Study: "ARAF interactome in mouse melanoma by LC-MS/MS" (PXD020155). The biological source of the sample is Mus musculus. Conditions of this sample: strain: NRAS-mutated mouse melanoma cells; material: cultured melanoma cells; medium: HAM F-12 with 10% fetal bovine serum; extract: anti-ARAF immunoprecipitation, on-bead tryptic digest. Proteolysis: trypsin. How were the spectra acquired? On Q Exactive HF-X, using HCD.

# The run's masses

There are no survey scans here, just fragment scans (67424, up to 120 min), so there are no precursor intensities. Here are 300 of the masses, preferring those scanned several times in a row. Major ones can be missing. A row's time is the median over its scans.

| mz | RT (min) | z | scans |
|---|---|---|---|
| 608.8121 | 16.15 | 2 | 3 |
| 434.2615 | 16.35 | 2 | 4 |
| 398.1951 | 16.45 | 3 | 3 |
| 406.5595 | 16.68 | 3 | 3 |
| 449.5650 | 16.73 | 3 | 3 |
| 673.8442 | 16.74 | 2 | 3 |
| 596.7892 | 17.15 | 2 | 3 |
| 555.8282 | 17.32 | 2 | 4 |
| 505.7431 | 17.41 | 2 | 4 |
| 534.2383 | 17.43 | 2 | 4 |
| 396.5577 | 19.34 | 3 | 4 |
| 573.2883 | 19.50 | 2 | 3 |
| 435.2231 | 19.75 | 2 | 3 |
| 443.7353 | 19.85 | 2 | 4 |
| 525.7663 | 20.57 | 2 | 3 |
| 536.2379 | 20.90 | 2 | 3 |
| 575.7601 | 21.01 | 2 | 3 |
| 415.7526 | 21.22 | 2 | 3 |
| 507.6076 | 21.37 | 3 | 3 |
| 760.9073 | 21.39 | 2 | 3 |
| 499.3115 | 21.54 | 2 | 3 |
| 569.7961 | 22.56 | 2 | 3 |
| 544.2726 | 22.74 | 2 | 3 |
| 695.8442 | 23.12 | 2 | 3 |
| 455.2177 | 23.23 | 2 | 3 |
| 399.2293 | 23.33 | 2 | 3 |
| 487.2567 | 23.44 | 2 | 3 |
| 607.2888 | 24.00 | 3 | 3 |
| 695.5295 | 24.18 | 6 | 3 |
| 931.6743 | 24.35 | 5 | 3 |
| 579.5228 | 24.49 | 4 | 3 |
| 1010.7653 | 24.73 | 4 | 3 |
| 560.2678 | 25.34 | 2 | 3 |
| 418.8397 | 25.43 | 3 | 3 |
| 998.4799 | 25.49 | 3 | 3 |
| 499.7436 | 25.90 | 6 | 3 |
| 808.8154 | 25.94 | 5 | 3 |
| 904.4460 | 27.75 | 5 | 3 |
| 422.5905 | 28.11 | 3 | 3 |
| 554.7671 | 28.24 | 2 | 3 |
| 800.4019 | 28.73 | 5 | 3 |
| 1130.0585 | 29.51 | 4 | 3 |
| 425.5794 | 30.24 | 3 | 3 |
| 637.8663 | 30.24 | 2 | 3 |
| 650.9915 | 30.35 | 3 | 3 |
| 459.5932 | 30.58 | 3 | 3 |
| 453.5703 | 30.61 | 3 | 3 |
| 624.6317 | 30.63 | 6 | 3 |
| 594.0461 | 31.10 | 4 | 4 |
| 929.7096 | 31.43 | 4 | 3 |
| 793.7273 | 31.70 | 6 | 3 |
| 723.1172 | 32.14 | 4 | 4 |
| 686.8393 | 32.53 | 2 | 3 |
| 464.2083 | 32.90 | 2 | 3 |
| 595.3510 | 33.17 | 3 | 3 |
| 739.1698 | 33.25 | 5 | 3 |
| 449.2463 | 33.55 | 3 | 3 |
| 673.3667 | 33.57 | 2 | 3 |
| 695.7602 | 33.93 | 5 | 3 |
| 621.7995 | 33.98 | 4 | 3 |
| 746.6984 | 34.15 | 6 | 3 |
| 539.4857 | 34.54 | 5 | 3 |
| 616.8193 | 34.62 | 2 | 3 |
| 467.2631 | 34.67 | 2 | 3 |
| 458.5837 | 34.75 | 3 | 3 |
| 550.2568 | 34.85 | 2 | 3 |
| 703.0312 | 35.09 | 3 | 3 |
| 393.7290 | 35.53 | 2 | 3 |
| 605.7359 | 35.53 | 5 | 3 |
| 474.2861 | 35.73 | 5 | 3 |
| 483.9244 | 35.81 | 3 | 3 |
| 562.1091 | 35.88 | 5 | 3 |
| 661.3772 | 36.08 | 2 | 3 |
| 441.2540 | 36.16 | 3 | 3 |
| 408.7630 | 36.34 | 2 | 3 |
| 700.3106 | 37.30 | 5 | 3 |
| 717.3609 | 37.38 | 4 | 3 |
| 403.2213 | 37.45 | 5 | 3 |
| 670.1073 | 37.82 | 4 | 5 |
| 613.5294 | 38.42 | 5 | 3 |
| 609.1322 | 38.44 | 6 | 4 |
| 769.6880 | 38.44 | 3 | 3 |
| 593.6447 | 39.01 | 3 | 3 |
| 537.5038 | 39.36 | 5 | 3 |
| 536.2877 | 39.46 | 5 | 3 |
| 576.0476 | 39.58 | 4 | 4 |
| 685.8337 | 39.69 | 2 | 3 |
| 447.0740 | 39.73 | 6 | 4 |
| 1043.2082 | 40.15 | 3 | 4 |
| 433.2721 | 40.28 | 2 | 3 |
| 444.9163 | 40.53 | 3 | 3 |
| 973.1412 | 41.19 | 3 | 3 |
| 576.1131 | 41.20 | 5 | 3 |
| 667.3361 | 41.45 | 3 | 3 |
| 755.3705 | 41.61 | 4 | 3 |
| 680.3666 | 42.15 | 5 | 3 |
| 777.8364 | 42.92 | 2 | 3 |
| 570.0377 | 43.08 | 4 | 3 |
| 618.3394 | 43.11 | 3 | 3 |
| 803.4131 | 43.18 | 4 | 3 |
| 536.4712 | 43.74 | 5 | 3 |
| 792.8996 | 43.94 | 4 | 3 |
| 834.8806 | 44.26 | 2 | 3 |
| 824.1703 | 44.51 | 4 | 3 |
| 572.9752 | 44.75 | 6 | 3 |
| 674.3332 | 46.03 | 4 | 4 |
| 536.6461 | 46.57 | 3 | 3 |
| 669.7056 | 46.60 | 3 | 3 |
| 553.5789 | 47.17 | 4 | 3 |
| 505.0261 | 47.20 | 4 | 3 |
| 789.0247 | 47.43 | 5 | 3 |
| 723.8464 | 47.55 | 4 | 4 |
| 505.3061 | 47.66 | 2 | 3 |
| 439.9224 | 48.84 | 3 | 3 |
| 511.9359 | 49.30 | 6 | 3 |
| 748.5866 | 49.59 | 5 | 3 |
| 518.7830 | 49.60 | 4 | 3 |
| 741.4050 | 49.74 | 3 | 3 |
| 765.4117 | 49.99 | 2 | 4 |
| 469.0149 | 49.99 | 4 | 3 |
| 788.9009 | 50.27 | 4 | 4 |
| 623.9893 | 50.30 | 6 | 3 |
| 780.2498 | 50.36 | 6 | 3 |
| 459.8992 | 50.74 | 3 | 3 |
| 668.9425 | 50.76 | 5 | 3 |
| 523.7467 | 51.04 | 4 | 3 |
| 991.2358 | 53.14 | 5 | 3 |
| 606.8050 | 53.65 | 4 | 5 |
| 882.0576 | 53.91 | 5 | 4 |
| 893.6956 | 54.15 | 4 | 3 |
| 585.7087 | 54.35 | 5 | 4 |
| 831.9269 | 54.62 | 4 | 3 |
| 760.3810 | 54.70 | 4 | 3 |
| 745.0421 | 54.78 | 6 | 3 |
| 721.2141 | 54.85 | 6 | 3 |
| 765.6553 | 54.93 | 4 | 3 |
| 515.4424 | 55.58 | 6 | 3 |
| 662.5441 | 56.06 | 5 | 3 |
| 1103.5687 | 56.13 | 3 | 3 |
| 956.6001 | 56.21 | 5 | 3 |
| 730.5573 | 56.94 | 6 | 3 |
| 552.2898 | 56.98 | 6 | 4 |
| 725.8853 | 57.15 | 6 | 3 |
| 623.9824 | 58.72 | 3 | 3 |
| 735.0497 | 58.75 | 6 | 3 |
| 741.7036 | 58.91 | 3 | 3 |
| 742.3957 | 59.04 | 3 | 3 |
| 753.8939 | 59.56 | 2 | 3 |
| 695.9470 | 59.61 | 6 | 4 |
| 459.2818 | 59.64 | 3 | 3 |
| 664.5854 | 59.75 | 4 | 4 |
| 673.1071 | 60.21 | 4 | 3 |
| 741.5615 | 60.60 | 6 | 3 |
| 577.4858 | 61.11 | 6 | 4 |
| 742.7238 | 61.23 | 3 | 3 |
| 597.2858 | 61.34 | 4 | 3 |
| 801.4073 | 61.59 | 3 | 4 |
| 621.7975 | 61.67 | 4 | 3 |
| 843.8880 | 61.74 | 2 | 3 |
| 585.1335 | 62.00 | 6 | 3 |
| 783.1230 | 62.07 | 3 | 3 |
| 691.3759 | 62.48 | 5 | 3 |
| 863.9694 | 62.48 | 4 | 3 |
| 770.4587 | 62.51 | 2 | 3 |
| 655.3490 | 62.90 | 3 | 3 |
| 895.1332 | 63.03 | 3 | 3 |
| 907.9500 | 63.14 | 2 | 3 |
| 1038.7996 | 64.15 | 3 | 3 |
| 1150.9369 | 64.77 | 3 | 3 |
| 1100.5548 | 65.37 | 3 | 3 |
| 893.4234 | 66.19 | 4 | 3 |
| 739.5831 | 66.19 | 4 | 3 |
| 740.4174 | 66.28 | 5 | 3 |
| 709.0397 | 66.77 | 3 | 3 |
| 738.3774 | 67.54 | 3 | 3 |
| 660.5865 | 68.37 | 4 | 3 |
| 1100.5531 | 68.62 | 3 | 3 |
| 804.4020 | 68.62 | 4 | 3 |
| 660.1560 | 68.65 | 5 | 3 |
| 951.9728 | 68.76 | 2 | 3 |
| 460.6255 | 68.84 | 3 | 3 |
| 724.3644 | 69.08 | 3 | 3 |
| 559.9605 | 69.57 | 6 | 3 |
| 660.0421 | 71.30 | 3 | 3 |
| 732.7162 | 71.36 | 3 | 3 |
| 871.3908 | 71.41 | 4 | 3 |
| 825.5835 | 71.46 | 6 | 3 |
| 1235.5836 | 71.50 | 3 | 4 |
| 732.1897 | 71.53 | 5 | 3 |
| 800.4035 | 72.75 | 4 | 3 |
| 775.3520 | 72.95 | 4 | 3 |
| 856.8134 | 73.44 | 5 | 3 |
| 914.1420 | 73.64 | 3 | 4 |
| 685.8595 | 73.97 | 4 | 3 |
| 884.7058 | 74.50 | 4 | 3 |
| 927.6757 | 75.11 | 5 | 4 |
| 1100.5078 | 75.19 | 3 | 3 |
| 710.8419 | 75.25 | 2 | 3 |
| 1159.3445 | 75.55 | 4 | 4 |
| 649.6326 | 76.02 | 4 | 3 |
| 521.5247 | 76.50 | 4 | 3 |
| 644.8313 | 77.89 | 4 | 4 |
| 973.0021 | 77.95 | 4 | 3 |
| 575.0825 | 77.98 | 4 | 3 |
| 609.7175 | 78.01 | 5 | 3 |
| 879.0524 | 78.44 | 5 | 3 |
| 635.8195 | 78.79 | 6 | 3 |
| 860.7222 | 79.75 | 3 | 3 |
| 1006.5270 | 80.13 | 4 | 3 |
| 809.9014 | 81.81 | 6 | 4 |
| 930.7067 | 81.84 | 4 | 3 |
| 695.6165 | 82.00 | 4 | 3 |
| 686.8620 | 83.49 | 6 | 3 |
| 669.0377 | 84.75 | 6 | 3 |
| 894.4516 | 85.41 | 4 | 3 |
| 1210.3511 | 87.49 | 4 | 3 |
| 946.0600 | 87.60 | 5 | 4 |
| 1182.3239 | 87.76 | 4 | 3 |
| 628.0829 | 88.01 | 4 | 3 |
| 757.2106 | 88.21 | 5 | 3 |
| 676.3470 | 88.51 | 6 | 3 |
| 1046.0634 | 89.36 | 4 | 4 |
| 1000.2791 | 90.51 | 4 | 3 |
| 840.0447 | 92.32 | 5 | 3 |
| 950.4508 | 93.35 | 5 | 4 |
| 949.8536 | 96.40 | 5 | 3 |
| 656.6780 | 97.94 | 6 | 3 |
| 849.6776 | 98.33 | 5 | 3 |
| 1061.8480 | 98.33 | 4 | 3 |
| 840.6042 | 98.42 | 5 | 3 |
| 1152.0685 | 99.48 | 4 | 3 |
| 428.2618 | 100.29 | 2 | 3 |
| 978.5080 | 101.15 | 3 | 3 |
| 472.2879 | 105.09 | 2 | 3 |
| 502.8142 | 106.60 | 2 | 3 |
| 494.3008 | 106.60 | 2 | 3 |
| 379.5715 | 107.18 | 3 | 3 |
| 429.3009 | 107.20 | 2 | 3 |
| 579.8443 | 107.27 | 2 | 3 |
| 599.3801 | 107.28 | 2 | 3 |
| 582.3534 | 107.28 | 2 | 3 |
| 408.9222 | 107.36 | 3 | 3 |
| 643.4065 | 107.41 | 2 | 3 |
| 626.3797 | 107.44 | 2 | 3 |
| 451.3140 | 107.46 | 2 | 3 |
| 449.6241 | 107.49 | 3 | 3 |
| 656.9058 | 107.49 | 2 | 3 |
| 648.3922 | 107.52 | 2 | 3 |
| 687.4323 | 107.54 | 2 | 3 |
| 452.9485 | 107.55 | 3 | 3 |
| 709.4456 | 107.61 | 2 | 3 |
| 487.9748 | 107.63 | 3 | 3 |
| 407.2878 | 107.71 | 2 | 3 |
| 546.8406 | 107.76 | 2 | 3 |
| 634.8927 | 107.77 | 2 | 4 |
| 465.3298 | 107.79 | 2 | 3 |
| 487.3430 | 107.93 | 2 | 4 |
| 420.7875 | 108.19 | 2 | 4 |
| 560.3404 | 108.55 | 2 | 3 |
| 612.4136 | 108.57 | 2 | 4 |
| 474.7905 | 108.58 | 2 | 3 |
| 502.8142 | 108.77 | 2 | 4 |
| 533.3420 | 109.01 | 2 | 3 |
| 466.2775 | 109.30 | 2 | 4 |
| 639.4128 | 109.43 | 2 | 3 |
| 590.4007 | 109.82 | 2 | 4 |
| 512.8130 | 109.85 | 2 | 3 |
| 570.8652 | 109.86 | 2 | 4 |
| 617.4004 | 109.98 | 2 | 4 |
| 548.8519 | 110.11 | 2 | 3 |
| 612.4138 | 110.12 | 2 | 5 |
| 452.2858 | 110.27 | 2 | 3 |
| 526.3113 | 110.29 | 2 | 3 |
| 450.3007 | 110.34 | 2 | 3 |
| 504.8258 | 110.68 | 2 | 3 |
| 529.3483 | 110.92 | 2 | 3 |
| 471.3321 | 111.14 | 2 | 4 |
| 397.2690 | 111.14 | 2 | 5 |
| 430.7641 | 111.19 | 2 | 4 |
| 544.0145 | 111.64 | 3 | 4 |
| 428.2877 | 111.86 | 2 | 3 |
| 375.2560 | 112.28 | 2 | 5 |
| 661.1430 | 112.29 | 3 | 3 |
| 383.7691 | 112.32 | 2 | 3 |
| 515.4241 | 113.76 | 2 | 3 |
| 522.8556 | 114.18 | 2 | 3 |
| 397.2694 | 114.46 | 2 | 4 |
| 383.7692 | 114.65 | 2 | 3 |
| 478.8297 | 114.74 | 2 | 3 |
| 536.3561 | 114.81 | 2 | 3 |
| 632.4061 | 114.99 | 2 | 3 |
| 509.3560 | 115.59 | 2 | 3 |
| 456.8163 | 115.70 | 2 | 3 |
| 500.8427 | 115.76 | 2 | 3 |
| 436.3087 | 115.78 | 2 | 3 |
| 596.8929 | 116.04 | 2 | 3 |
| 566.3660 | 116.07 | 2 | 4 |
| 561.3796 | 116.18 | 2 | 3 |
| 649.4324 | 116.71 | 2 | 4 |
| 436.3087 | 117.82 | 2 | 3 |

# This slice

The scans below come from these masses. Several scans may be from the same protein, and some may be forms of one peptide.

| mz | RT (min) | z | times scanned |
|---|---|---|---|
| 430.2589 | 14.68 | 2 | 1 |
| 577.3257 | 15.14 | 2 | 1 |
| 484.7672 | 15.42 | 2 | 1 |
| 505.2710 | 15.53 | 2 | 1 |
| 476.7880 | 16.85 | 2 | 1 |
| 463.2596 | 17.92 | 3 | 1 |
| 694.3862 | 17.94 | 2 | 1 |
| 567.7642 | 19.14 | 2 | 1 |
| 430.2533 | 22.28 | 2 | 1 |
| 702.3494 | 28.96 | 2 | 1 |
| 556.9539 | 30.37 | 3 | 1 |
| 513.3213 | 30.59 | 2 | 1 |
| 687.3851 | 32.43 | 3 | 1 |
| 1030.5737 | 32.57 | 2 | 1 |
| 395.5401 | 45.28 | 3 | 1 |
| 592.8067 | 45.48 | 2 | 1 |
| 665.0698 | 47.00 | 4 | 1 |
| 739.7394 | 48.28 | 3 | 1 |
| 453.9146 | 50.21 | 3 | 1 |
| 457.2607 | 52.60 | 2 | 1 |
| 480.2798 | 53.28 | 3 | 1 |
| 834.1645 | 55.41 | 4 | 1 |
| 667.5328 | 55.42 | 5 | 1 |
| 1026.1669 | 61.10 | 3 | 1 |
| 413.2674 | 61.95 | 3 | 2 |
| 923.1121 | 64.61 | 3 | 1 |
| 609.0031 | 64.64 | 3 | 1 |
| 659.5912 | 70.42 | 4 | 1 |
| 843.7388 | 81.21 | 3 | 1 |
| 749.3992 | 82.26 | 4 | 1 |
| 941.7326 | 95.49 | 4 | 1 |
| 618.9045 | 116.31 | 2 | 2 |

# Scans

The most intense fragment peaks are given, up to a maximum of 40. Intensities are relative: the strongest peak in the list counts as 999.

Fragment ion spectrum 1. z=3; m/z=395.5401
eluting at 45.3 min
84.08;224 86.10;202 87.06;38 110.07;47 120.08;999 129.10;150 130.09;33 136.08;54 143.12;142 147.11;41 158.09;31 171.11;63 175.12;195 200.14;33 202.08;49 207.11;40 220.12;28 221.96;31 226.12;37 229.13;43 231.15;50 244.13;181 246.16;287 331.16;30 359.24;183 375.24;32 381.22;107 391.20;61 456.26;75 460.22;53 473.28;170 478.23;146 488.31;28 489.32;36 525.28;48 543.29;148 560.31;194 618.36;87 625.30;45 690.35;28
Ranking:
- KDSFFSNIAR, 0.99
Fragment ions: 175.12 is y1; 246.16 is y2; 359.24 is y3; 473.28 is y4; 560.31 is y5; 244.13 is b2; 331.16 is b3; 478.23 is b4; 625.30 is b5; 158.09 is y1-NH3; 229.13 is y2-NH3; 456.26 is y4-NH3; 543.29 is y5-NH3; 690.35 is y6-NH3; 226.12 is b2-H2O; 460.22 is b4-H2O; 202.08 is internal SN; 84.08 is immonium K-NH3; 86.10 is immonium L/I; 87.06 is immonium N; 120.08 is immonium F

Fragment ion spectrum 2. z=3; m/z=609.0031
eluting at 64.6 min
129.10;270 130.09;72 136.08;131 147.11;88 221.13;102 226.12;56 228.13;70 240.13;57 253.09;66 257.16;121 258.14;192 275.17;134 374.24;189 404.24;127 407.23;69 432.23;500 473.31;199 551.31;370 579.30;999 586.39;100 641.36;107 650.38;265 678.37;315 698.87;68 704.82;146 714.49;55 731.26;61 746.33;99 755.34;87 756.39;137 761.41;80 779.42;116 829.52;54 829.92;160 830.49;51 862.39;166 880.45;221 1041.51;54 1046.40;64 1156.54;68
Ranking:
- KDGPM[+15.9949]HITVKDLLNVK as its M+1 isotope, 0.70
Fragment ions: 147.11 is y1; 473.31 is y4; 586.39 is y5; 829.52 is y7; 129.10 is y1-H2O; 130.09 is y1-NH3; 226.12 is b2-H2O

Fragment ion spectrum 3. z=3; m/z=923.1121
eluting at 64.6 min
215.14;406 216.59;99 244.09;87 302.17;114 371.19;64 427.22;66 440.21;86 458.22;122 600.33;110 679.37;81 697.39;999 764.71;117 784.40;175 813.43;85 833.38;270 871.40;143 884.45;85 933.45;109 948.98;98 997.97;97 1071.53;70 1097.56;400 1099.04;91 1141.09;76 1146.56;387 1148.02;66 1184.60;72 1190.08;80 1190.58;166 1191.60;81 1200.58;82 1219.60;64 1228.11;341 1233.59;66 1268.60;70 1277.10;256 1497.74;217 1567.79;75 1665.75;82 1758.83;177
Ranking:
- TISSSPSIESLPGGREFTGS[+79.9663]PPPSATK, 0.60
- TISSSPSIESLPGGREFT[+79.9663]GSPPPSATK, 0.15
The fragments leave the site open.
Fragment ions for the first candidate: 600.33 is y6; 697.39 is y7; 1665.75 is y16; 833.38 is y16++; 933.45 is y18++; 997.97 is y19++; 1146.56 is y22++; 1190.08 is y23++; 1233.59 is y24++; 1277.10 is y25++; 215.14 is b2; 302.17 is b3; 679.37 is y7-H2O; 1071.53 is y11-H3PO4; 1200.58 is y12-H3PO4; 1567.79 is y16-H3PO4; 784.40 is y16-H3PO4++; 948.98 is y19-H3PO4++; 1097.56 is y22-H3PO4++; 1141.09 is y23-H3PO4++; 1184.60 is y24-H3PO4++; 1228.11 is y25-H3PO4++; 1268.60 is y25-NH3++; 371.19 is b4-H2O; 458.22 is b5-H2O; 884.45 is b9-H2O; 427.22 is internal PSIE; 1190.58 is y23++ 13C

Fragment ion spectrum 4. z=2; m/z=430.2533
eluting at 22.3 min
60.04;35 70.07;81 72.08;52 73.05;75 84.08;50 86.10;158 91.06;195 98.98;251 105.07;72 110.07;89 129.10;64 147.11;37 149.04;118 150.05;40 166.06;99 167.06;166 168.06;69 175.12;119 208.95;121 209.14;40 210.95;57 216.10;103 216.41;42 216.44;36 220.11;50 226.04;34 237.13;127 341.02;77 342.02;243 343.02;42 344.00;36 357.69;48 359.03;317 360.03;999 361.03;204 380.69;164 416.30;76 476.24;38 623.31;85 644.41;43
Ranking: no confident match

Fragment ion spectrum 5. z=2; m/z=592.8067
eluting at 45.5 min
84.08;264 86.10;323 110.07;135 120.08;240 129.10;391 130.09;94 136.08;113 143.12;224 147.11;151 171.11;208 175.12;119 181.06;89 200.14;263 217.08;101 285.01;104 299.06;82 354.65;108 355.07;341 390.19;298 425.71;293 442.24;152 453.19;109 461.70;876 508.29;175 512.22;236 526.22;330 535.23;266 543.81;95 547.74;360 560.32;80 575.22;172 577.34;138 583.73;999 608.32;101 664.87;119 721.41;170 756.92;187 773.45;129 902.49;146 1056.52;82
Ranking:
- KDSFFSNIAR, 0.90
Fragment ions: 175.12 is y1; 560.32 is y5; 1056.52 is y9; 84.08 is immonium K-NH3; 86.10 is immonium L/I; 120.08 is immonium F

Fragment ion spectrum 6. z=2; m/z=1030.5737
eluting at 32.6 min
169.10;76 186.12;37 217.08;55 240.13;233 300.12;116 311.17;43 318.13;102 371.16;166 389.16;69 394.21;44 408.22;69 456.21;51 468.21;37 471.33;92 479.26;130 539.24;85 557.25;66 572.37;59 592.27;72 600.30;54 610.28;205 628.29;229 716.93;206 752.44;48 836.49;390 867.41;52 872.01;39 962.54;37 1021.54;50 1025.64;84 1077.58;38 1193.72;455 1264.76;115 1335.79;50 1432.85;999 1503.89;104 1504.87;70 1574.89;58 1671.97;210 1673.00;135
Ranking:
- SETAPAAPAAPAPVEKTPVKK, 0.99
Fragment ions: 471.33 is y4; 572.37 is y5; 1025.64 is y9; 1193.72 is y11; 1264.76 is y12; 1335.79 is y13; 1432.85 is y14; 716.93 is y14++; 1503.89 is y15; 752.44 is y15++; 1671.97 is y17; 836.49 is y17++; 872.01 is y18++; 217.08 is b2; 318.13 is b3; 389.16 is b4; 557.25 is b6; 628.29 is b7; 867.41 is b10; 300.12 is b3-H2O; 371.16 is b4-H2O; 468.21 is b5-H2O; 539.24 is b6-H2O; 610.28 is b7-H2O; 600.30 is a7; 169.10 is internal AP; 240.13 is internal APA; 311.17 is internal APAA; 408.22 is internal PAAPA; 479.26 is internal PAAPAA

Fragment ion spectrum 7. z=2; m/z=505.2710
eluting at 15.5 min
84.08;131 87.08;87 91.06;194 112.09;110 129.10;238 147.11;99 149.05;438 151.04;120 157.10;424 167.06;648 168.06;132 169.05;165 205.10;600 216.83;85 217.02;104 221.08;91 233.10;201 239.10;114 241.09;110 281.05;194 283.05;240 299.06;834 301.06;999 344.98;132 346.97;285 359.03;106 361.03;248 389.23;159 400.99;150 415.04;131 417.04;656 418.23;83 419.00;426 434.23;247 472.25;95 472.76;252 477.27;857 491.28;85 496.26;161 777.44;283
Ranking:
- TMSAKEKSK, 0.90
Fragment ions: 147.11 is y1; 491.28 is y4; 777.44 is y7; 389.23 is y7++; 233.10 is b2; 129.10 is y1-H2O; 205.10 is a2; 496.26 is p-H2O++; 84.08 is immonium K-NH3

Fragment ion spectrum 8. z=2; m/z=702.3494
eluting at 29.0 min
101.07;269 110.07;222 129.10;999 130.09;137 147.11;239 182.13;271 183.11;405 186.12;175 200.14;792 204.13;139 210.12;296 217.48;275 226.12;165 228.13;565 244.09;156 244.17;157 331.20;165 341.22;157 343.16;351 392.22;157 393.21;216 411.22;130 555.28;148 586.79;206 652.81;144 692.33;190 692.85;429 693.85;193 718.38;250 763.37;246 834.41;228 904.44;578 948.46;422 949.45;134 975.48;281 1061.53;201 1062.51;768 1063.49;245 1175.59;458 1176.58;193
Ranking:
- VDQLNAAHYSTGK, 0.95
Fragment ions: 147.11 is y1; 204.13 is y2; 392.22 is y4; 555.28 is y5; 692.33 is y6; 763.37 is y7; 834.41 is y8; 948.46 is y9; 1061.53 is y10; 652.81 is y12++; 343.16 is b3; 129.10 is y1-H2O; 130.09 is y1-NH3; 186.12 is y2-H2O; 586.79 is y11-NH3++; 101.07 is immonium Q; 110.07 is immonium H
Looks chimeric with: QVISAGEGTTQSPK (2+, m/z 701.86): 228.13 is b2; 244.17 is y2; 331.20 is y3; 341.22 is b3; 904.44 is y9; 1062.51 is y11; 1175.59 is y12

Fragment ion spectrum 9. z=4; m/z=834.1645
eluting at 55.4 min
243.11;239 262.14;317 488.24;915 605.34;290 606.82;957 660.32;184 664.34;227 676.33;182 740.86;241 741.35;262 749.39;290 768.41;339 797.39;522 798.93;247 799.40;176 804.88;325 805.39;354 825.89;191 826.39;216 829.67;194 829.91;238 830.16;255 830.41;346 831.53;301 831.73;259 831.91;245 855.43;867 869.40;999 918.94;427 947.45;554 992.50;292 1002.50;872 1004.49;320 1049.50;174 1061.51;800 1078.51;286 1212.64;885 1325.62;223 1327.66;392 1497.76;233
Ranking:
- SVSETRHPLQSEEQEVGIDPLFSYSNKTR, 0.99
Fragment ions: 605.34 is y5; 768.41 is y6; 855.43 is y7; 1002.50 is y8; 1212.64 is y10; 606.82 is y10++; 1327.66 is y11; 664.34 is y11++; 1497.76 is y13; 749.39 is y13++; 798.93 is y14++; 660.32 is b6; 797.39 is b7; 676.33 is b12++; 740.86 is b13++; 804.88 is b14++; 869.40 is b15++; 918.94 is b16++; 947.45 is b17++; 1061.51 is b19++; 829.67 is p-H2O++++; 829.91 is p-NH3++++; 741.35 is b13++ 13C; 830.16 is p-NH3++++ 13C; 830.41 is p-NH3++++ 13C2

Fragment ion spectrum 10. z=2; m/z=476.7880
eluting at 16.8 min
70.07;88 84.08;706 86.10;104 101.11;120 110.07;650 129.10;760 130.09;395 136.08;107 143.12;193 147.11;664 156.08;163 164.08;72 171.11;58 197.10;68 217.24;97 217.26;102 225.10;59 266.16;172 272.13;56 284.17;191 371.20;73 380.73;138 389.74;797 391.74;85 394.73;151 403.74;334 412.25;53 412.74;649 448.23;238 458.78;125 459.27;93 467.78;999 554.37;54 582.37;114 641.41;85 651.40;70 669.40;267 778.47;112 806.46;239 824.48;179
Ranking:
- KRTPVSHK, 0.95
Fragment ions: 147.11 is y1; 284.17 is y2; 371.20 is y3; 824.48 is y7; 412.74 is y7++; 582.37 is b5; 669.40 is b6; 806.46 is b7; 403.74 is b7++; 129.10 is y1-H2O; 130.09 is y1-NH3; 266.16 is y2-H2O; 651.40 is b6-H2O; 394.73 is b7-H2O++; 101.11 is a1; 641.41 is a6; 778.47 is a7; 467.78 is p-H2O++; 197.10 is internal SH-CO; 225.10 is internal SH; 70.07 is immonium P; 84.08 is immonium K-NH3; 110.07 is immonium H

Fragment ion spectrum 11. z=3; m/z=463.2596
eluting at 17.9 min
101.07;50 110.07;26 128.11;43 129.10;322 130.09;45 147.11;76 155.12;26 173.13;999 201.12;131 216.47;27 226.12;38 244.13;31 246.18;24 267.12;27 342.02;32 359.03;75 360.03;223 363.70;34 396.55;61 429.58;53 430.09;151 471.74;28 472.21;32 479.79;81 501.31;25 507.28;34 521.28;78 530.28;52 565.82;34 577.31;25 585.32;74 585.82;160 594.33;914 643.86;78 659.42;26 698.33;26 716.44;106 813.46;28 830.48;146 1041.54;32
Ranking:
- TVGGDKNGGTRVVK, 0.99
Fragment ions: 147.11 is y1; 246.18 is y2; 173.13 is y3++; 659.42 is y6; 716.44 is y7; 830.48 is y8; 479.79 is y9++; 565.82 is y11++; 594.33 is y12++; 396.55 is y12+++; 643.86 is y13++; 429.58 is y13+++; 201.12 is b2; 129.10 is y1-H2O; 130.09 is y1-NH3; 813.46 is y8-NH3; 585.32 is y12-H2O++; 585.82 is y12-NH3++; 244.13 is internal DK

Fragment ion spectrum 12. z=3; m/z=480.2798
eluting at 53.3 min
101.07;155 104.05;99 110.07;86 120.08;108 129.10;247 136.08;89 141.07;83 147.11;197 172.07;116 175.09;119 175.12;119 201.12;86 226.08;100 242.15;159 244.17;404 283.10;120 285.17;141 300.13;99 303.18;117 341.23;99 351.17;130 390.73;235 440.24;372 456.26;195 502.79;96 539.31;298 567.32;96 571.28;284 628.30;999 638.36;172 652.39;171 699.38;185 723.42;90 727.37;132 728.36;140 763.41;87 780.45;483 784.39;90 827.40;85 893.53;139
Ranking:
- ADQKAVDLQILPK, 0.90
Fragment ions: 147.11 is y1; 244.17 is y2; 728.36 is b7; 129.10 is y1-H2O; 638.36 is b12-NH3++; 101.07 is immonium Q
Looks chimeric with: RALDDGVGNQLGALVHQR (4+, m/z 480.51): 175.12 is y1; 303.18 is y2; 341.23 is b3; 440.24 is y3; 456.26 is b4; 539.31 is y4; 571.28 is b5; 628.30 is b6; 652.39 is y5; 723.42 is y6; 727.37 is b7; 780.45 is y7; 784.39 is b8; 893.53 is y8

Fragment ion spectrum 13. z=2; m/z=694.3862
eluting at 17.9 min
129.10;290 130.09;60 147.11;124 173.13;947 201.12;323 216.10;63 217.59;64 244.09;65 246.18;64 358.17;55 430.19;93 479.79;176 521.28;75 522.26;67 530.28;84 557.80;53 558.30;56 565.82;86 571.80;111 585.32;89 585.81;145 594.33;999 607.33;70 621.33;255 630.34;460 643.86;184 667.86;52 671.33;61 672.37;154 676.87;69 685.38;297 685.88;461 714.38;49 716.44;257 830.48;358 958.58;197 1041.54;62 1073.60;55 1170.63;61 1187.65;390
The same neutral mass as scan 11, at another charge and at about the same time. The peaks in common include that scan's y1, y2, y7, y8, y9++, y11++, y12++ and y13++.
Ranking:
- TVGGDKNGGTRVVK, 0.99
Fragment ions: 147.11 is y1; 246.18 is y2; 716.44 is y7; 830.48 is y8; 958.58 is y9; 479.79 is y9++; 1073.60 is y10; 565.82 is y11++; 1187.65 is y12; 594.33 is y12++; 643.86 is y13++; 201.12 is b2; 430.19 is b5; 522.26 is b11++; 571.80 is b12++; 621.33 is b13++; 129.10 is y1-H2O; 130.09 is y1-NH3; 1170.63 is y12-NH3; 585.32 is y12-H2O++; 585.81 is y12-NH3++; 173.13 is a2; 685.38 is p-H2O++; 685.88 is p-NH3++; 216.10 is internal GGT; 358.17 is internal DKN

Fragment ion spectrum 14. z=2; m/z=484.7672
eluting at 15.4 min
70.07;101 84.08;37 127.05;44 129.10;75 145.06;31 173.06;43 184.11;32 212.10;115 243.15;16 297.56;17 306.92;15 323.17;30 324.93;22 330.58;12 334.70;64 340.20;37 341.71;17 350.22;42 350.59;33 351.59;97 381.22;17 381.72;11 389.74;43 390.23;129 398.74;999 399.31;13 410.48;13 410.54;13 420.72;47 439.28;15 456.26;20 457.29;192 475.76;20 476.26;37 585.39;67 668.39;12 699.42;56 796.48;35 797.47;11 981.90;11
Ranking:
- GDPNKPRGK, 0.99
Fragment ions: 457.29 is y4; 585.39 is y5; 699.42 is y6; 350.22 is y6++; 796.48 is y7; 398.74 is y7++; 456.26 is y8++; 173.06 is b2; 129.10 is y1-H2O; 439.28 is y4-H2O; 341.71 is y6-NH3++; 390.23 is y7-NH3++; 145.06 is a2; 475.76 is p-H2O++; 476.26 is p-NH3++; 184.11 is internal PN-CO; 212.10 is internal PN; 243.15 is internal NK; 340.20 is internal PNK; 70.07 is immonium P; 84.08 is immonium K-NH3

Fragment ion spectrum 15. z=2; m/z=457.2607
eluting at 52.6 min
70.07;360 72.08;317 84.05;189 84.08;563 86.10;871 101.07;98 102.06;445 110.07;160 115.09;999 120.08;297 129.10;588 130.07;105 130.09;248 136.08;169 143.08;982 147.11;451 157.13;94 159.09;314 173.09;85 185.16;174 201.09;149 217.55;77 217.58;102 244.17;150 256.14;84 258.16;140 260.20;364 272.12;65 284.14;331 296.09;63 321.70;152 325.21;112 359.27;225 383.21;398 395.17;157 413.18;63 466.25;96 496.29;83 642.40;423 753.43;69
Ranking:
- AAEPWVLK, 0.99
Fragment ions: 147.11 is y1; 260.20 is y2; 359.27 is y3; 642.40 is y5; 321.70 is y5++; 143.08 is b2; 272.12 is b3; 129.10 is y1-H2O; 130.09 is y1-NH3; 753.43 is y6-H2O; 115.09 is a2; 173.09 is internal AE-CO; 201.09 is internal AE; 256.14 is internal PW-CO; 284.14 is internal PW; 383.21 is internal PWV; 395.17 is internal EPW-H2O; 413.18 is internal EPW; 496.29 is internal PWVL; 70.07 is immonium P; 72.08 is immonium V; 84.05 is immonium E-H2O; 84.08 is immonium K-NH3; 86.10 is immonium L/I; 102.06 is immonium E; 159.09 is immonium W

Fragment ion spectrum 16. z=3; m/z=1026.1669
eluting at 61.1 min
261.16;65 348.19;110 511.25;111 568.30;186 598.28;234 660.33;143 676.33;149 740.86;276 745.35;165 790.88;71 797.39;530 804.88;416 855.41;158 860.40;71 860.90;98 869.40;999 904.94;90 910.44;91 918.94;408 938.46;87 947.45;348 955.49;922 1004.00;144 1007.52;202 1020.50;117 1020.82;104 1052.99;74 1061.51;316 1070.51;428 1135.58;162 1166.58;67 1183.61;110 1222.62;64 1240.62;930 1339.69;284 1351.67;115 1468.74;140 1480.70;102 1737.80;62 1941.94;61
Compared with scan 9, this peptide measures about 257.15 Da lighter. Shared peaks include that scan's b7, b12++, b13++, b14++, b15++, b16++, b17++ and b19++. Moved by the same mass: scan 9's y5 to 348.19 (y3 here), y6 to 511.25 (y4 here), y7 to 598.28 (y5 here), y8 to 745.35 (y6 here), y10 to 955.49 (y8 here).
Ranking:
- SVSETRHPLQSEEQEVGIDPLFSYSNK, 0.99
Fragment ions: 261.16 is y2; 348.19 is y3; 511.25 is y4; 598.28 is y5; 745.35 is y6; 955.49 is y8; 1070.51 is y9; 1183.61 is y10; 1240.62 is y11; 1339.69 is y12; 1468.74 is y13; 660.33 is b6; 797.39 is b7; 1007.52 is b9; 1135.58 is b10; 568.30 is b10++; 1222.62 is b11; 1351.67 is b12; 676.33 is b12++; 1480.70 is b13; 740.86 is b13++; 804.88 is b14++; 1737.80 is b15; 869.40 is b15++; 918.94 is b16++; 947.45 is b17++; 1004.00 is b18++; 1061.51 is b19++; 1166.58 is b21++; 938.46 is y8-NH3; 860.40 is b15-H2O++; 1052.99 is b19-NH3++; 860.90 is b15-H2O++ 13C

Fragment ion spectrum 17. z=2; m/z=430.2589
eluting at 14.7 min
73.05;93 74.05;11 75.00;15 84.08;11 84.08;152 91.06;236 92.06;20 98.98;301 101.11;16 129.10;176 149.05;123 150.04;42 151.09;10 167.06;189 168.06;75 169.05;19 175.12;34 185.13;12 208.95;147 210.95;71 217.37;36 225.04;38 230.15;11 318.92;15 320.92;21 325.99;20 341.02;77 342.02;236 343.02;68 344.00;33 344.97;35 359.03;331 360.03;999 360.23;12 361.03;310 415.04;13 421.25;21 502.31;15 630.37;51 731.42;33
Ranking:
- KTGAAAGKR, 0.90
Fragment ions: 175.12 is y1; 360.23 is y3; 502.31 is y5; 630.37 is y7; 731.42 is y8; 230.15 is b2; 101.11 is a1; 421.25 is p-H2O++; 84.08 is immonium K-NH3

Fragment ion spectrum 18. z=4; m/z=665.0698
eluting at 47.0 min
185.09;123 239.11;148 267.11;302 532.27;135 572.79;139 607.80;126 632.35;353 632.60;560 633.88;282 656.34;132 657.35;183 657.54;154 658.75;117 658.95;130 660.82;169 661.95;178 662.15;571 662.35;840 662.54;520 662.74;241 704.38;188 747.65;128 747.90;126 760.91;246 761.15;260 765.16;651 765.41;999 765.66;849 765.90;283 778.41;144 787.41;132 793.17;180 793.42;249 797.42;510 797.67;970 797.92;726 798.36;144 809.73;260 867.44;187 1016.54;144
Ranking:
- ETPPRFAQHGTFEYEYSQRWK, 0.60
Fragment ions: 704.38 is y5; 867.44 is y6; 809.73 is y19+++; 660.82 is p-NH3++++

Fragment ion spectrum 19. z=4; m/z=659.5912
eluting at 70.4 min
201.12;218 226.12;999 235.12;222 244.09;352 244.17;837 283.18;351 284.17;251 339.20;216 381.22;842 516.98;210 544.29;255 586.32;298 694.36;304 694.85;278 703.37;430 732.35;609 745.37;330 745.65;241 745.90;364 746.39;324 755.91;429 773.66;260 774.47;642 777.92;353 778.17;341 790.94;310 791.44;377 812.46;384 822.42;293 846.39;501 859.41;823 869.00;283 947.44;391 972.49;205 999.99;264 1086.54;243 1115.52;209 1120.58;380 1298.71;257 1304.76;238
Ranking:
- AVPQLQGYLRSQFSLTNGMYPHK, 0.90
Fragment ions: 284.17 is y2; 381.22 is y3; 544.29 is y4; 732.35 is y6; 846.39 is y7; 947.44 is y8; 999.99 is y17++; 1120.58 is y19++; 822.42 is y21+++; 972.49 is b18-NH3++; 339.20 is internal PQL

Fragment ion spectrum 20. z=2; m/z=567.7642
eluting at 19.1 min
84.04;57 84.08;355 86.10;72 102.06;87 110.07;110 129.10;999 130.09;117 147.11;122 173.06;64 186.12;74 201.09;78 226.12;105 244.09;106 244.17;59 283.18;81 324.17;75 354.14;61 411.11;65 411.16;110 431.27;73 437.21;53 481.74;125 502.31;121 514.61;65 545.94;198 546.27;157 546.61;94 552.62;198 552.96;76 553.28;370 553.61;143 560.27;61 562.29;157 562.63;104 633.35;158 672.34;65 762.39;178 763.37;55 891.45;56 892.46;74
Ranking:
- GDAEEMAQRK, 0.99
Fragment ions: 147.11 is y1; 431.27 is y3; 502.31 is y4; 633.35 is y5; 762.39 is y6; 891.45 is y7; 481.74 is y8++; 173.06 is b2; 244.09 is b3; 129.10 is y1-H2O; 130.09 is y1-NH3; 437.21 is y7-H2O++; 84.04 is immonium E-H2O; 84.08 is immonium K-NH3; 102.06 is immonium E

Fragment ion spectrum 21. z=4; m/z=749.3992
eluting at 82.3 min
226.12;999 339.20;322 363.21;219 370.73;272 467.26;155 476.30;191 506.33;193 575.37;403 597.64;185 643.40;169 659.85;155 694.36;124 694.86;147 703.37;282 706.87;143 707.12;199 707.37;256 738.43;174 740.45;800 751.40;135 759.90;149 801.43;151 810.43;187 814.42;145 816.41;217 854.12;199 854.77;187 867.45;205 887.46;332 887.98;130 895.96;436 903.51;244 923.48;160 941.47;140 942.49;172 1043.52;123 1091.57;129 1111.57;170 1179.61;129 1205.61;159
Compared with scan 19, this peptide measures about 359.23 Da heavier. Shifted by that mass: that scan's y2 to 643.40 (y5 here), y3 to 740.45 (y6 here), y4 to 903.51 (y7 here), y6 to 1091.57 (y9 here), y7 to 1205.61 (y10 here).
Ranking:
- AVPQLQGYLRSQFSLTNGMYPHKLVF, 0.90
Fragment ions: 506.33 is y4; 643.40 is y5; 740.45 is y6; 370.73 is y6++; 903.51 is y7; 1091.57 is y9; 1205.61 is y10; 1179.61 is y20++; 706.87 is y24++++; 339.20 is internal PQL; 363.21 is internal PHK; 467.26 is internal PQLQ; 476.30 is internal PHKL; 575.37 is internal PHKLV; 707.12 is y24++++ 13C; 707.37 is y24++++ 13C2

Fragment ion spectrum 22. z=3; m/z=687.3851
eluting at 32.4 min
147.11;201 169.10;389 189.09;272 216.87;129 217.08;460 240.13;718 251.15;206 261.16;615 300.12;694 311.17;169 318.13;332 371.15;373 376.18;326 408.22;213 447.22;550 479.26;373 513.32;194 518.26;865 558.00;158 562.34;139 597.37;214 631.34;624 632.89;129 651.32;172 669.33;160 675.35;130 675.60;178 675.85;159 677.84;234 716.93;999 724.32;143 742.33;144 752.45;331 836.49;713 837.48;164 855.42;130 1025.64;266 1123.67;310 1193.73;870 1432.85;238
The same neutral mass as scan 6, in a different charge state and at about the same time. The peaks in common include that scan's b2, b3, y9, y11, y14, y14++, y15++ and y17++.
Ranking:
- SETAPAAPAAPAPVEKTPVKK, 0.90
Fragment ions: 147.11 is y1; 1025.64 is y9; 513.32 is y9++; 1193.73 is y11; 597.37 is y11++; 632.89 is y12++; 1432.85 is y14; 716.93 is y14++; 752.45 is y15++; 836.49 is y17++; 217.08 is b2; 318.13 is b3; 300.12 is b3-H2O; 371.15 is b4-H2O; 189.09 is a2; 169.10 is internal AP; 240.13 is internal APA; 311.17 is internal APAA; 408.22 is internal PAAPA; 479.26 is internal PAAPAA

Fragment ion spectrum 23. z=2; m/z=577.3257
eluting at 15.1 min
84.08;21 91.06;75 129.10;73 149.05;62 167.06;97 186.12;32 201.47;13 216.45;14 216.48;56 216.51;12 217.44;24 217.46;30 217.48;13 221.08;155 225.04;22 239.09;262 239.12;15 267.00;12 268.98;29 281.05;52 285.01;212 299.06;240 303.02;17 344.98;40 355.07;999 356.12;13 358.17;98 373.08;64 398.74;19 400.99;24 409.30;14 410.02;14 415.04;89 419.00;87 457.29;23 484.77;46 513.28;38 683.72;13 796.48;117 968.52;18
Relative to scan 14, the neutral mass is about 185.12 Da heavier. The peaks in common include scan 14's y4, y7 and y7++. Shifted by that mass: scan 14's b2 to 358.17 (b4 here).
Ranking:
- GKGDPNKPRGK, 0.90
Fragment ions: 457.29 is y4; 796.48 is y7; 398.74 is y7++; 968.52 is y9; 484.77 is y9++; 186.12 is b2; 358.17 is b4; 129.10 is y1-H2O; 84.08 is immonium K-NH3

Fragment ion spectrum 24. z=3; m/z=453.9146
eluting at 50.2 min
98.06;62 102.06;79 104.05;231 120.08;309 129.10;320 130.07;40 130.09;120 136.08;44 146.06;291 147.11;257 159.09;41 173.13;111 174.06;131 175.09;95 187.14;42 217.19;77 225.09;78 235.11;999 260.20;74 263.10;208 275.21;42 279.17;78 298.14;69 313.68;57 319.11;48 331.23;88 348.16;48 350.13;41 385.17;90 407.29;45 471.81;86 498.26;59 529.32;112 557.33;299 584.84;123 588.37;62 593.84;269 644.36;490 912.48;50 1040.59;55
Ranking:
- [+42.0106]-MEDEVVRIAKK, 0.99
Fragment ions: 147.11 is y1; 275.21 is y2; 407.29 is y7++; 471.81 is y8++; 529.32 is y9++; 593.84 is y10++; 174.06 is b1; 129.10 is y1-H2O; 130.09 is y1-NH3; 584.84 is y10-H2O++; 146.06 is a1; 102.06 is immonium E; 104.05 is immonium M
Looks chimeric with: DFSPEALK (2+, m/z 453.73): 260.20 is y2; 263.10 is b2; 331.23 is y3; 350.13 is b3; 557.33 is y5; 644.36 is y6

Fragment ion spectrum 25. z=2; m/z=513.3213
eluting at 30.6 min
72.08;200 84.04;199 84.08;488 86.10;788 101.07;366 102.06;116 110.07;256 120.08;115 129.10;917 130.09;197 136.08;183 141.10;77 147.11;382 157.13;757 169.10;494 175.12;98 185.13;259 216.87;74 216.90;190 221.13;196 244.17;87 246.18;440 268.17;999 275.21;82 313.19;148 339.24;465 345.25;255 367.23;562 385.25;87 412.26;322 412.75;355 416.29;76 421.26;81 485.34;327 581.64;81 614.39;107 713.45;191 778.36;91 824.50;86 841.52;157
Ranking:
- ALQVEPLKK, 0.99
Fragment ions: 147.11 is y1; 275.21 is y2; 485.34 is y4; 614.39 is y5; 713.45 is y6; 841.52 is y7; 421.26 is y7++; 185.13 is b2; 313.19 is b3; 412.26 is b4; 129.10 is y1-H2O; 130.09 is y1-NH3; 824.50 is y7-NH3; 412.75 is y7-NH3++; 157.13 is a2; 339.24 is internal PLK; 72.08 is immonium V; 84.04 is immonium E-H2O; 84.08 is immonium K-NH3; 86.10 is immonium L/I; 101.07 is immonium Q; 102.06 is immonium E

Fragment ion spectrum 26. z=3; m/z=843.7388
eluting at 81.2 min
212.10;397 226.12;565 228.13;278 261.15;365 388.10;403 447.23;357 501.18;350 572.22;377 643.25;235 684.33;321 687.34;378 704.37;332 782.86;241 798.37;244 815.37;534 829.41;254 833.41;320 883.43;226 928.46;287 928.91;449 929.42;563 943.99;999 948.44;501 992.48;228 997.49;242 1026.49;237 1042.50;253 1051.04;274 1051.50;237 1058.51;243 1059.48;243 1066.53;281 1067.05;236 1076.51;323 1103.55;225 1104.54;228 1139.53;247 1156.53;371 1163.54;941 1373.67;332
Ranking:
- AAGQQDLMINNPLSQDEGSLWNK, 0.99
Fragment ions: 261.15 is y2; 447.23 is y3; 704.37 is y6; 833.41 is y7; 948.44 is y8; 1076.51 is y9; 1163.54 is y10; 1373.67 is y12; 687.34 is y12++; 684.33 is b7; 815.37 is b8; 928.46 is b9; 1042.50 is b10; 1156.53 is b11; 1058.51 is y9-H2O; 1059.48 is y9-NH3; 1139.53 is b11-NH3; 212.10 is internal NP; 228.13 is internal IN

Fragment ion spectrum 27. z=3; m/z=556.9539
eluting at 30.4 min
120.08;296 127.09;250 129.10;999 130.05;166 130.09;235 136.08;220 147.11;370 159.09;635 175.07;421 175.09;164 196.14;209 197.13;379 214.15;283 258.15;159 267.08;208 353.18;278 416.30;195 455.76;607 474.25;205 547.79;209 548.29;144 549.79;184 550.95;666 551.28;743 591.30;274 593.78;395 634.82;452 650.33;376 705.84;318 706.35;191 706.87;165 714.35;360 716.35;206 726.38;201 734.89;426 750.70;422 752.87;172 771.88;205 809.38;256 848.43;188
Ranking:
- QLQLSERHWSQEK, 0.90
Fragment ions: 147.11 is y1; 593.78 is y9++; 650.33 is y10++; 714.35 is y11++; 129.10 is y1-H2O; 130.09 is y1-NH3; 258.15 is y2-H2O; 705.84 is y11-NH3++; 353.18 is b3-NH3; 752.87 is b12-H2O++; 214.15 is a2; 550.95 is p-H2O+++; 551.28 is p-NH3+++; 159.09 is immonium W

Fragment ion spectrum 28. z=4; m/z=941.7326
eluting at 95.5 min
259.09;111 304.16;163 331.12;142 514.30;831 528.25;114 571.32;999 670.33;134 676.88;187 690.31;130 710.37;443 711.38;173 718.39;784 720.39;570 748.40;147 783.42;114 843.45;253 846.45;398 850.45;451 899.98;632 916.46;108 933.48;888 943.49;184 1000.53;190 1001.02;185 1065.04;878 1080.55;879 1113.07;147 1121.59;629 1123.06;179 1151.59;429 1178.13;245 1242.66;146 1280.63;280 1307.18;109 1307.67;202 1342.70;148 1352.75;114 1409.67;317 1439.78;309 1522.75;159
Ranking:
- FATHAAALSVRNLSPYVSNELLEEAFSQFGPIER, 0.99
Fragment ions: 304.16 is y2; 514.30 is y4; 571.32 is y5; 718.39 is y6; 846.45 is y7; 933.48 is y8; 1080.55 is y9; 1151.59 is y10; 1280.63 is y11; 1409.67 is y12; 1522.75 is y13; 528.25 is b5; 670.33 is b7; 783.42 is b8; 1352.75 is b13; 676.88 is b13++; 1439.78 is b14; 720.39 is b14++; 850.45 is b16++; 899.98 is b17++; 943.49 is b18++; 1000.53 is b19++; 1065.04 is b20++; 710.37 is b20+++; 1121.59 is b21++; 1178.13 is b22++; 1242.66 is b23++; 1307.18 is b24++; 1342.70 is b25++; 711.38 is b14-H2O++; 1113.07 is b21-NH3++; 259.09 is internal EE; 331.12 is internal SNE; 690.31 is internal PYVSNE

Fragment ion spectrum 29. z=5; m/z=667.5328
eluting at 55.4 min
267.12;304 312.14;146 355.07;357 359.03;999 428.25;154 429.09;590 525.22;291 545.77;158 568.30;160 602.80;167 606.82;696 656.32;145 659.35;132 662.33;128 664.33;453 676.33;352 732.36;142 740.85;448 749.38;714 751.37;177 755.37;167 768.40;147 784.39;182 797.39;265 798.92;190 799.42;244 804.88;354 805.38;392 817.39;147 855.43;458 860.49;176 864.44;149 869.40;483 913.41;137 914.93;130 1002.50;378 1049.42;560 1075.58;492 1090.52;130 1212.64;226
The same neutral mass as scan 9, in a different charge state and at about the same time. Recurring here: scan 9's y6, y7, y8, y10, y10++, y11++, y13++ and y14++.
Ranking:
- SVSETRHPLQSEEQEVGIDPLFSYSNKTR, 0.90
Fragment ions: 768.40 is y6; 855.43 is y7; 1002.50 is y8; 1212.64 is y10; 606.82 is y10++; 664.33 is y11++; 749.38 is y13++; 798.92 is y14++; 797.39 is b7; 568.30 is b10++; 676.33 is b12++; 740.85 is b13++; 804.88 is b14++; 869.40 is b15++; 751.37 is y6-NH3; 602.80 is b11-H2O++; 799.42 is y14++ 13C; 805.38 is b14++ 13C

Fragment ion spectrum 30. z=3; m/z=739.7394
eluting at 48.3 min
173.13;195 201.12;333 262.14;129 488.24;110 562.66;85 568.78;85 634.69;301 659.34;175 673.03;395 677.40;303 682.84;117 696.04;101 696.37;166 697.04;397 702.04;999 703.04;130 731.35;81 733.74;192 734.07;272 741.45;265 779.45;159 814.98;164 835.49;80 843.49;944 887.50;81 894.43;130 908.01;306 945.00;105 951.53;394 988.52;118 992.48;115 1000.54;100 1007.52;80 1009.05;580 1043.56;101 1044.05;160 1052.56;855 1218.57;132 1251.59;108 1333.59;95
Ranking:
- ISDSEGFKANLSLLRRPGEK, 0.90
Fragment ions: 677.40 is y12++; 741.45 is y13++; 814.98 is y14++; 843.49 is y15++; 908.01 is y16++; 951.53 is y17++; 634.69 is y17+++; 1009.05 is y18++; 673.03 is y18+++; 1052.56 is y19++; 702.04 is y19+++; 201.12 is b2; 1000.54 is y18-NH3++; 1043.56 is y19-H2O++; 1044.05 is y19-NH3++; 173.13 is a2; 733.74 is p-H2O+++; 734.07 is p-NH3+++
Looks chimeric with: DLDELSRYPEDK (2+, m/z 740.35): 262.14 is y2; 488.24 is y4; 894.43 is y7; 992.48 is b8; 1007.52 is y8; 1218.57 is b10; 1251.59 is y10; 1333.59 is b11

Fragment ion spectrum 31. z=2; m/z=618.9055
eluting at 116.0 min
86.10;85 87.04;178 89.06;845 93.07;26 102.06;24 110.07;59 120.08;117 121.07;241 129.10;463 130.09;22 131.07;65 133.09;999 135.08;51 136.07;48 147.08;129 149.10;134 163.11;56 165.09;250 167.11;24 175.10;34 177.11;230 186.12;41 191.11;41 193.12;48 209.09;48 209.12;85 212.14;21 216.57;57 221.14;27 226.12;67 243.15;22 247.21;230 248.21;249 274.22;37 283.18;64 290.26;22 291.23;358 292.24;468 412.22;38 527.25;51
Ranking: unidentified

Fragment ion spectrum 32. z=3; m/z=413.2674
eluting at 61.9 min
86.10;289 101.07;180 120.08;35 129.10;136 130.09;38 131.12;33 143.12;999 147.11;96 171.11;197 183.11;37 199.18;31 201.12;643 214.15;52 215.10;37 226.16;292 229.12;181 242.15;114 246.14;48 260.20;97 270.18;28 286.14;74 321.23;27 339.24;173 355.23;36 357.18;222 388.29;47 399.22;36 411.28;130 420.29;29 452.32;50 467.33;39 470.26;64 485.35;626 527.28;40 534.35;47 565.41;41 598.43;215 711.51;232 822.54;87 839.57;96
Ranking:
- AVDLQILPKIK, 0.99
Fragment ions: 147.11 is y1; 260.20 is y2; 388.29 is y3; 485.35 is y4; 598.43 is y5; 711.51 is y6; 839.57 is y7; 420.29 is y7++; 534.35 is y9++; 171.11 is b2; 286.14 is b3; 399.22 is b4; 527.28 is b5; 129.10 is y1-H2O; 130.09 is y1-NH3; 467.33 is y4-H2O; 822.54 is y7-NH3; 143.12 is a2; 201.12 is internal DL-CO; 214.15 is internal LQ-CO; 215.10 is internal VD; 226.16 is internal PK; 229.12 is internal DL; 242.15 is internal LQ; 339.24 is internal LPK; 355.23 is internal LQI; 357.18 is internal DLQ; 452.32 is internal ILPK; 470.26 is internal DLQI; 86.10 is immonium L/I; 101.07 is immonium Q

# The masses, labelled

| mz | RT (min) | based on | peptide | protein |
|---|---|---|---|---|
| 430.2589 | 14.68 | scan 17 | KTGAAAGKR | H1-3 |
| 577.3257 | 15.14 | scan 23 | GKGDPNKPRGK | Hmgb2 |
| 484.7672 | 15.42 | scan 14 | GDPNKPRGK | Hmgb2 |
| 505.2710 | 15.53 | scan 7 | TMSAKEKSK | Hmgb2 |
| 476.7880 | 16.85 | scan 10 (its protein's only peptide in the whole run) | KRTPVSHK | Helt (rests on one peptide) |
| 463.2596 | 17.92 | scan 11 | TVGGDKNGGTRVVK | Rpl6 |
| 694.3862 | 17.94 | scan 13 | TVGGDKNGGTRVVK | Rpl6 |
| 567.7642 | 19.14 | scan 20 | GDAEEMAQRK | Epb41l2 |
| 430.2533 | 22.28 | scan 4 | unknown | - |
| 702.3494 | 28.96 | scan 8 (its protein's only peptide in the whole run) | VDQLNAAHYSTGK | Ppil2 (rests on one peptide) |
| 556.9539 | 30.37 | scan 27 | QLQLSERHWSQEK | Mtcl2 |
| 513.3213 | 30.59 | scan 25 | ALQVEPLKK | Prr11 |
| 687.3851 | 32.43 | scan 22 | SETAPAAPAAPAPVEKTPVKK | H1-3 |
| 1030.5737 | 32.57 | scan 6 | SETAPAAPAAPAPVEKTPVKK | H1-3 |
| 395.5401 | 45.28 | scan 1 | KDSFFSNIAR | Tbc1d5 |
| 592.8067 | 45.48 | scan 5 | KDSFFSNIAR | Tbc1d5 |
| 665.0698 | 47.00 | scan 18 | ETPPRFAQHGTFEYEYSQRWK (uncertain) | Sfpq, if the peptide is right |
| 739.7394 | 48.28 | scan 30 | ISDSEGFKANLSLLRRPGEK | Sfpq |
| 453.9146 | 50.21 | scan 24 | [+42.0106]-MEDEVVRIAKK | Tcea1 |
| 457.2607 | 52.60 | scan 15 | AAEPWVLK | Mtcl2 |
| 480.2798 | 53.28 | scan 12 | ADQKAVDLQILPK | Rpl6 |
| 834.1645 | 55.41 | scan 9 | SVSETRHPLQSEEQEVGIDPLFSYSNKTR | Tbc1d5 |
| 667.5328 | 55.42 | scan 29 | SVSETRHPLQSEEQEVGIDPLFSYSNKTR | Tbc1d5 |
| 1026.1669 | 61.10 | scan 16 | SVSETRHPLQSEEQEVGIDPLFSYSNK | Tbc1d5 |
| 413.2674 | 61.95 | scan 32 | AVDLQILPKIK | Rpl6 |
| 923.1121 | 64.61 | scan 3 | TISSSPSIESLPGGREFTGS[+79.9663]PPPSATK (uncertain) | Tbc1d5, if the peptide is right |
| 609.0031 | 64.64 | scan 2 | KDGPM[+15.9949]HITVKDLLNVK as its M+1 isotope (uncertain) | Prr11, if the peptide is right |
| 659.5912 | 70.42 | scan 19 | AVPQLQGYLRSQFSLTNGMYPHK | Rpl6 |
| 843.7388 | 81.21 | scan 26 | AAGQQDLMINNPLSQDEGSLWNK | Tbc1d5 |
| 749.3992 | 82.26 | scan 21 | AVPQLQGYLRSQFSLTNGMYPHKLVF | Rpl6 |
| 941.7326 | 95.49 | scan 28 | FATHAAALSVRNLSPYVSNELLEEAFSQFGPIER | Sfpq |
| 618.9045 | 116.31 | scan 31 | probably a PEG-type polymer or detergent, in a series 44.026 Da apart in neutral mass | - |

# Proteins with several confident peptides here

- Scans 1, 5, 9, 16, 26 and 29: 4 peptides of TBC1 domain family member 5 (Tbc1d5, Q80XQ2). These scans cover residues 4-32, 130-152 and 586-595 of its 815 residues. Scan 3 may belong here too.
- Scans 6, 17 and 22: 2 peptides of Histone H1.3 (H1-3, P43277). These scans cover residues 2-22 and 26-34 of its 221 residues.
- Scans 7, 14 and 23: 3 peptides of High mobility group protein B2 (Hmgb2, P30681). These scans cover residues 2-12 and 51-59 of its 210 residues.
- Scans 11, 12, 13, 19, 21 and 32: 5 peptides of Large ribosomal subunit protein eL6 (Rpl6, P47911). These scans cover residues 103-116 and 256-296 of its 296 residues.
- Scans 15 and 27: 2 peptides of Microtubule cross-linking factor 2 (Mtcl2, E1U8D0). These scans cover residues 1070-1082 and 1113-1120 of its 1654 residues.
- Scans 28 and 30: 2 peptides of Splicing factor, proline- and glutamine-rich (Sfpq, Q8VIJ6). These scans cover residues 264-283 and 358-391 of its 699 residues. Scan 18 may belong here too.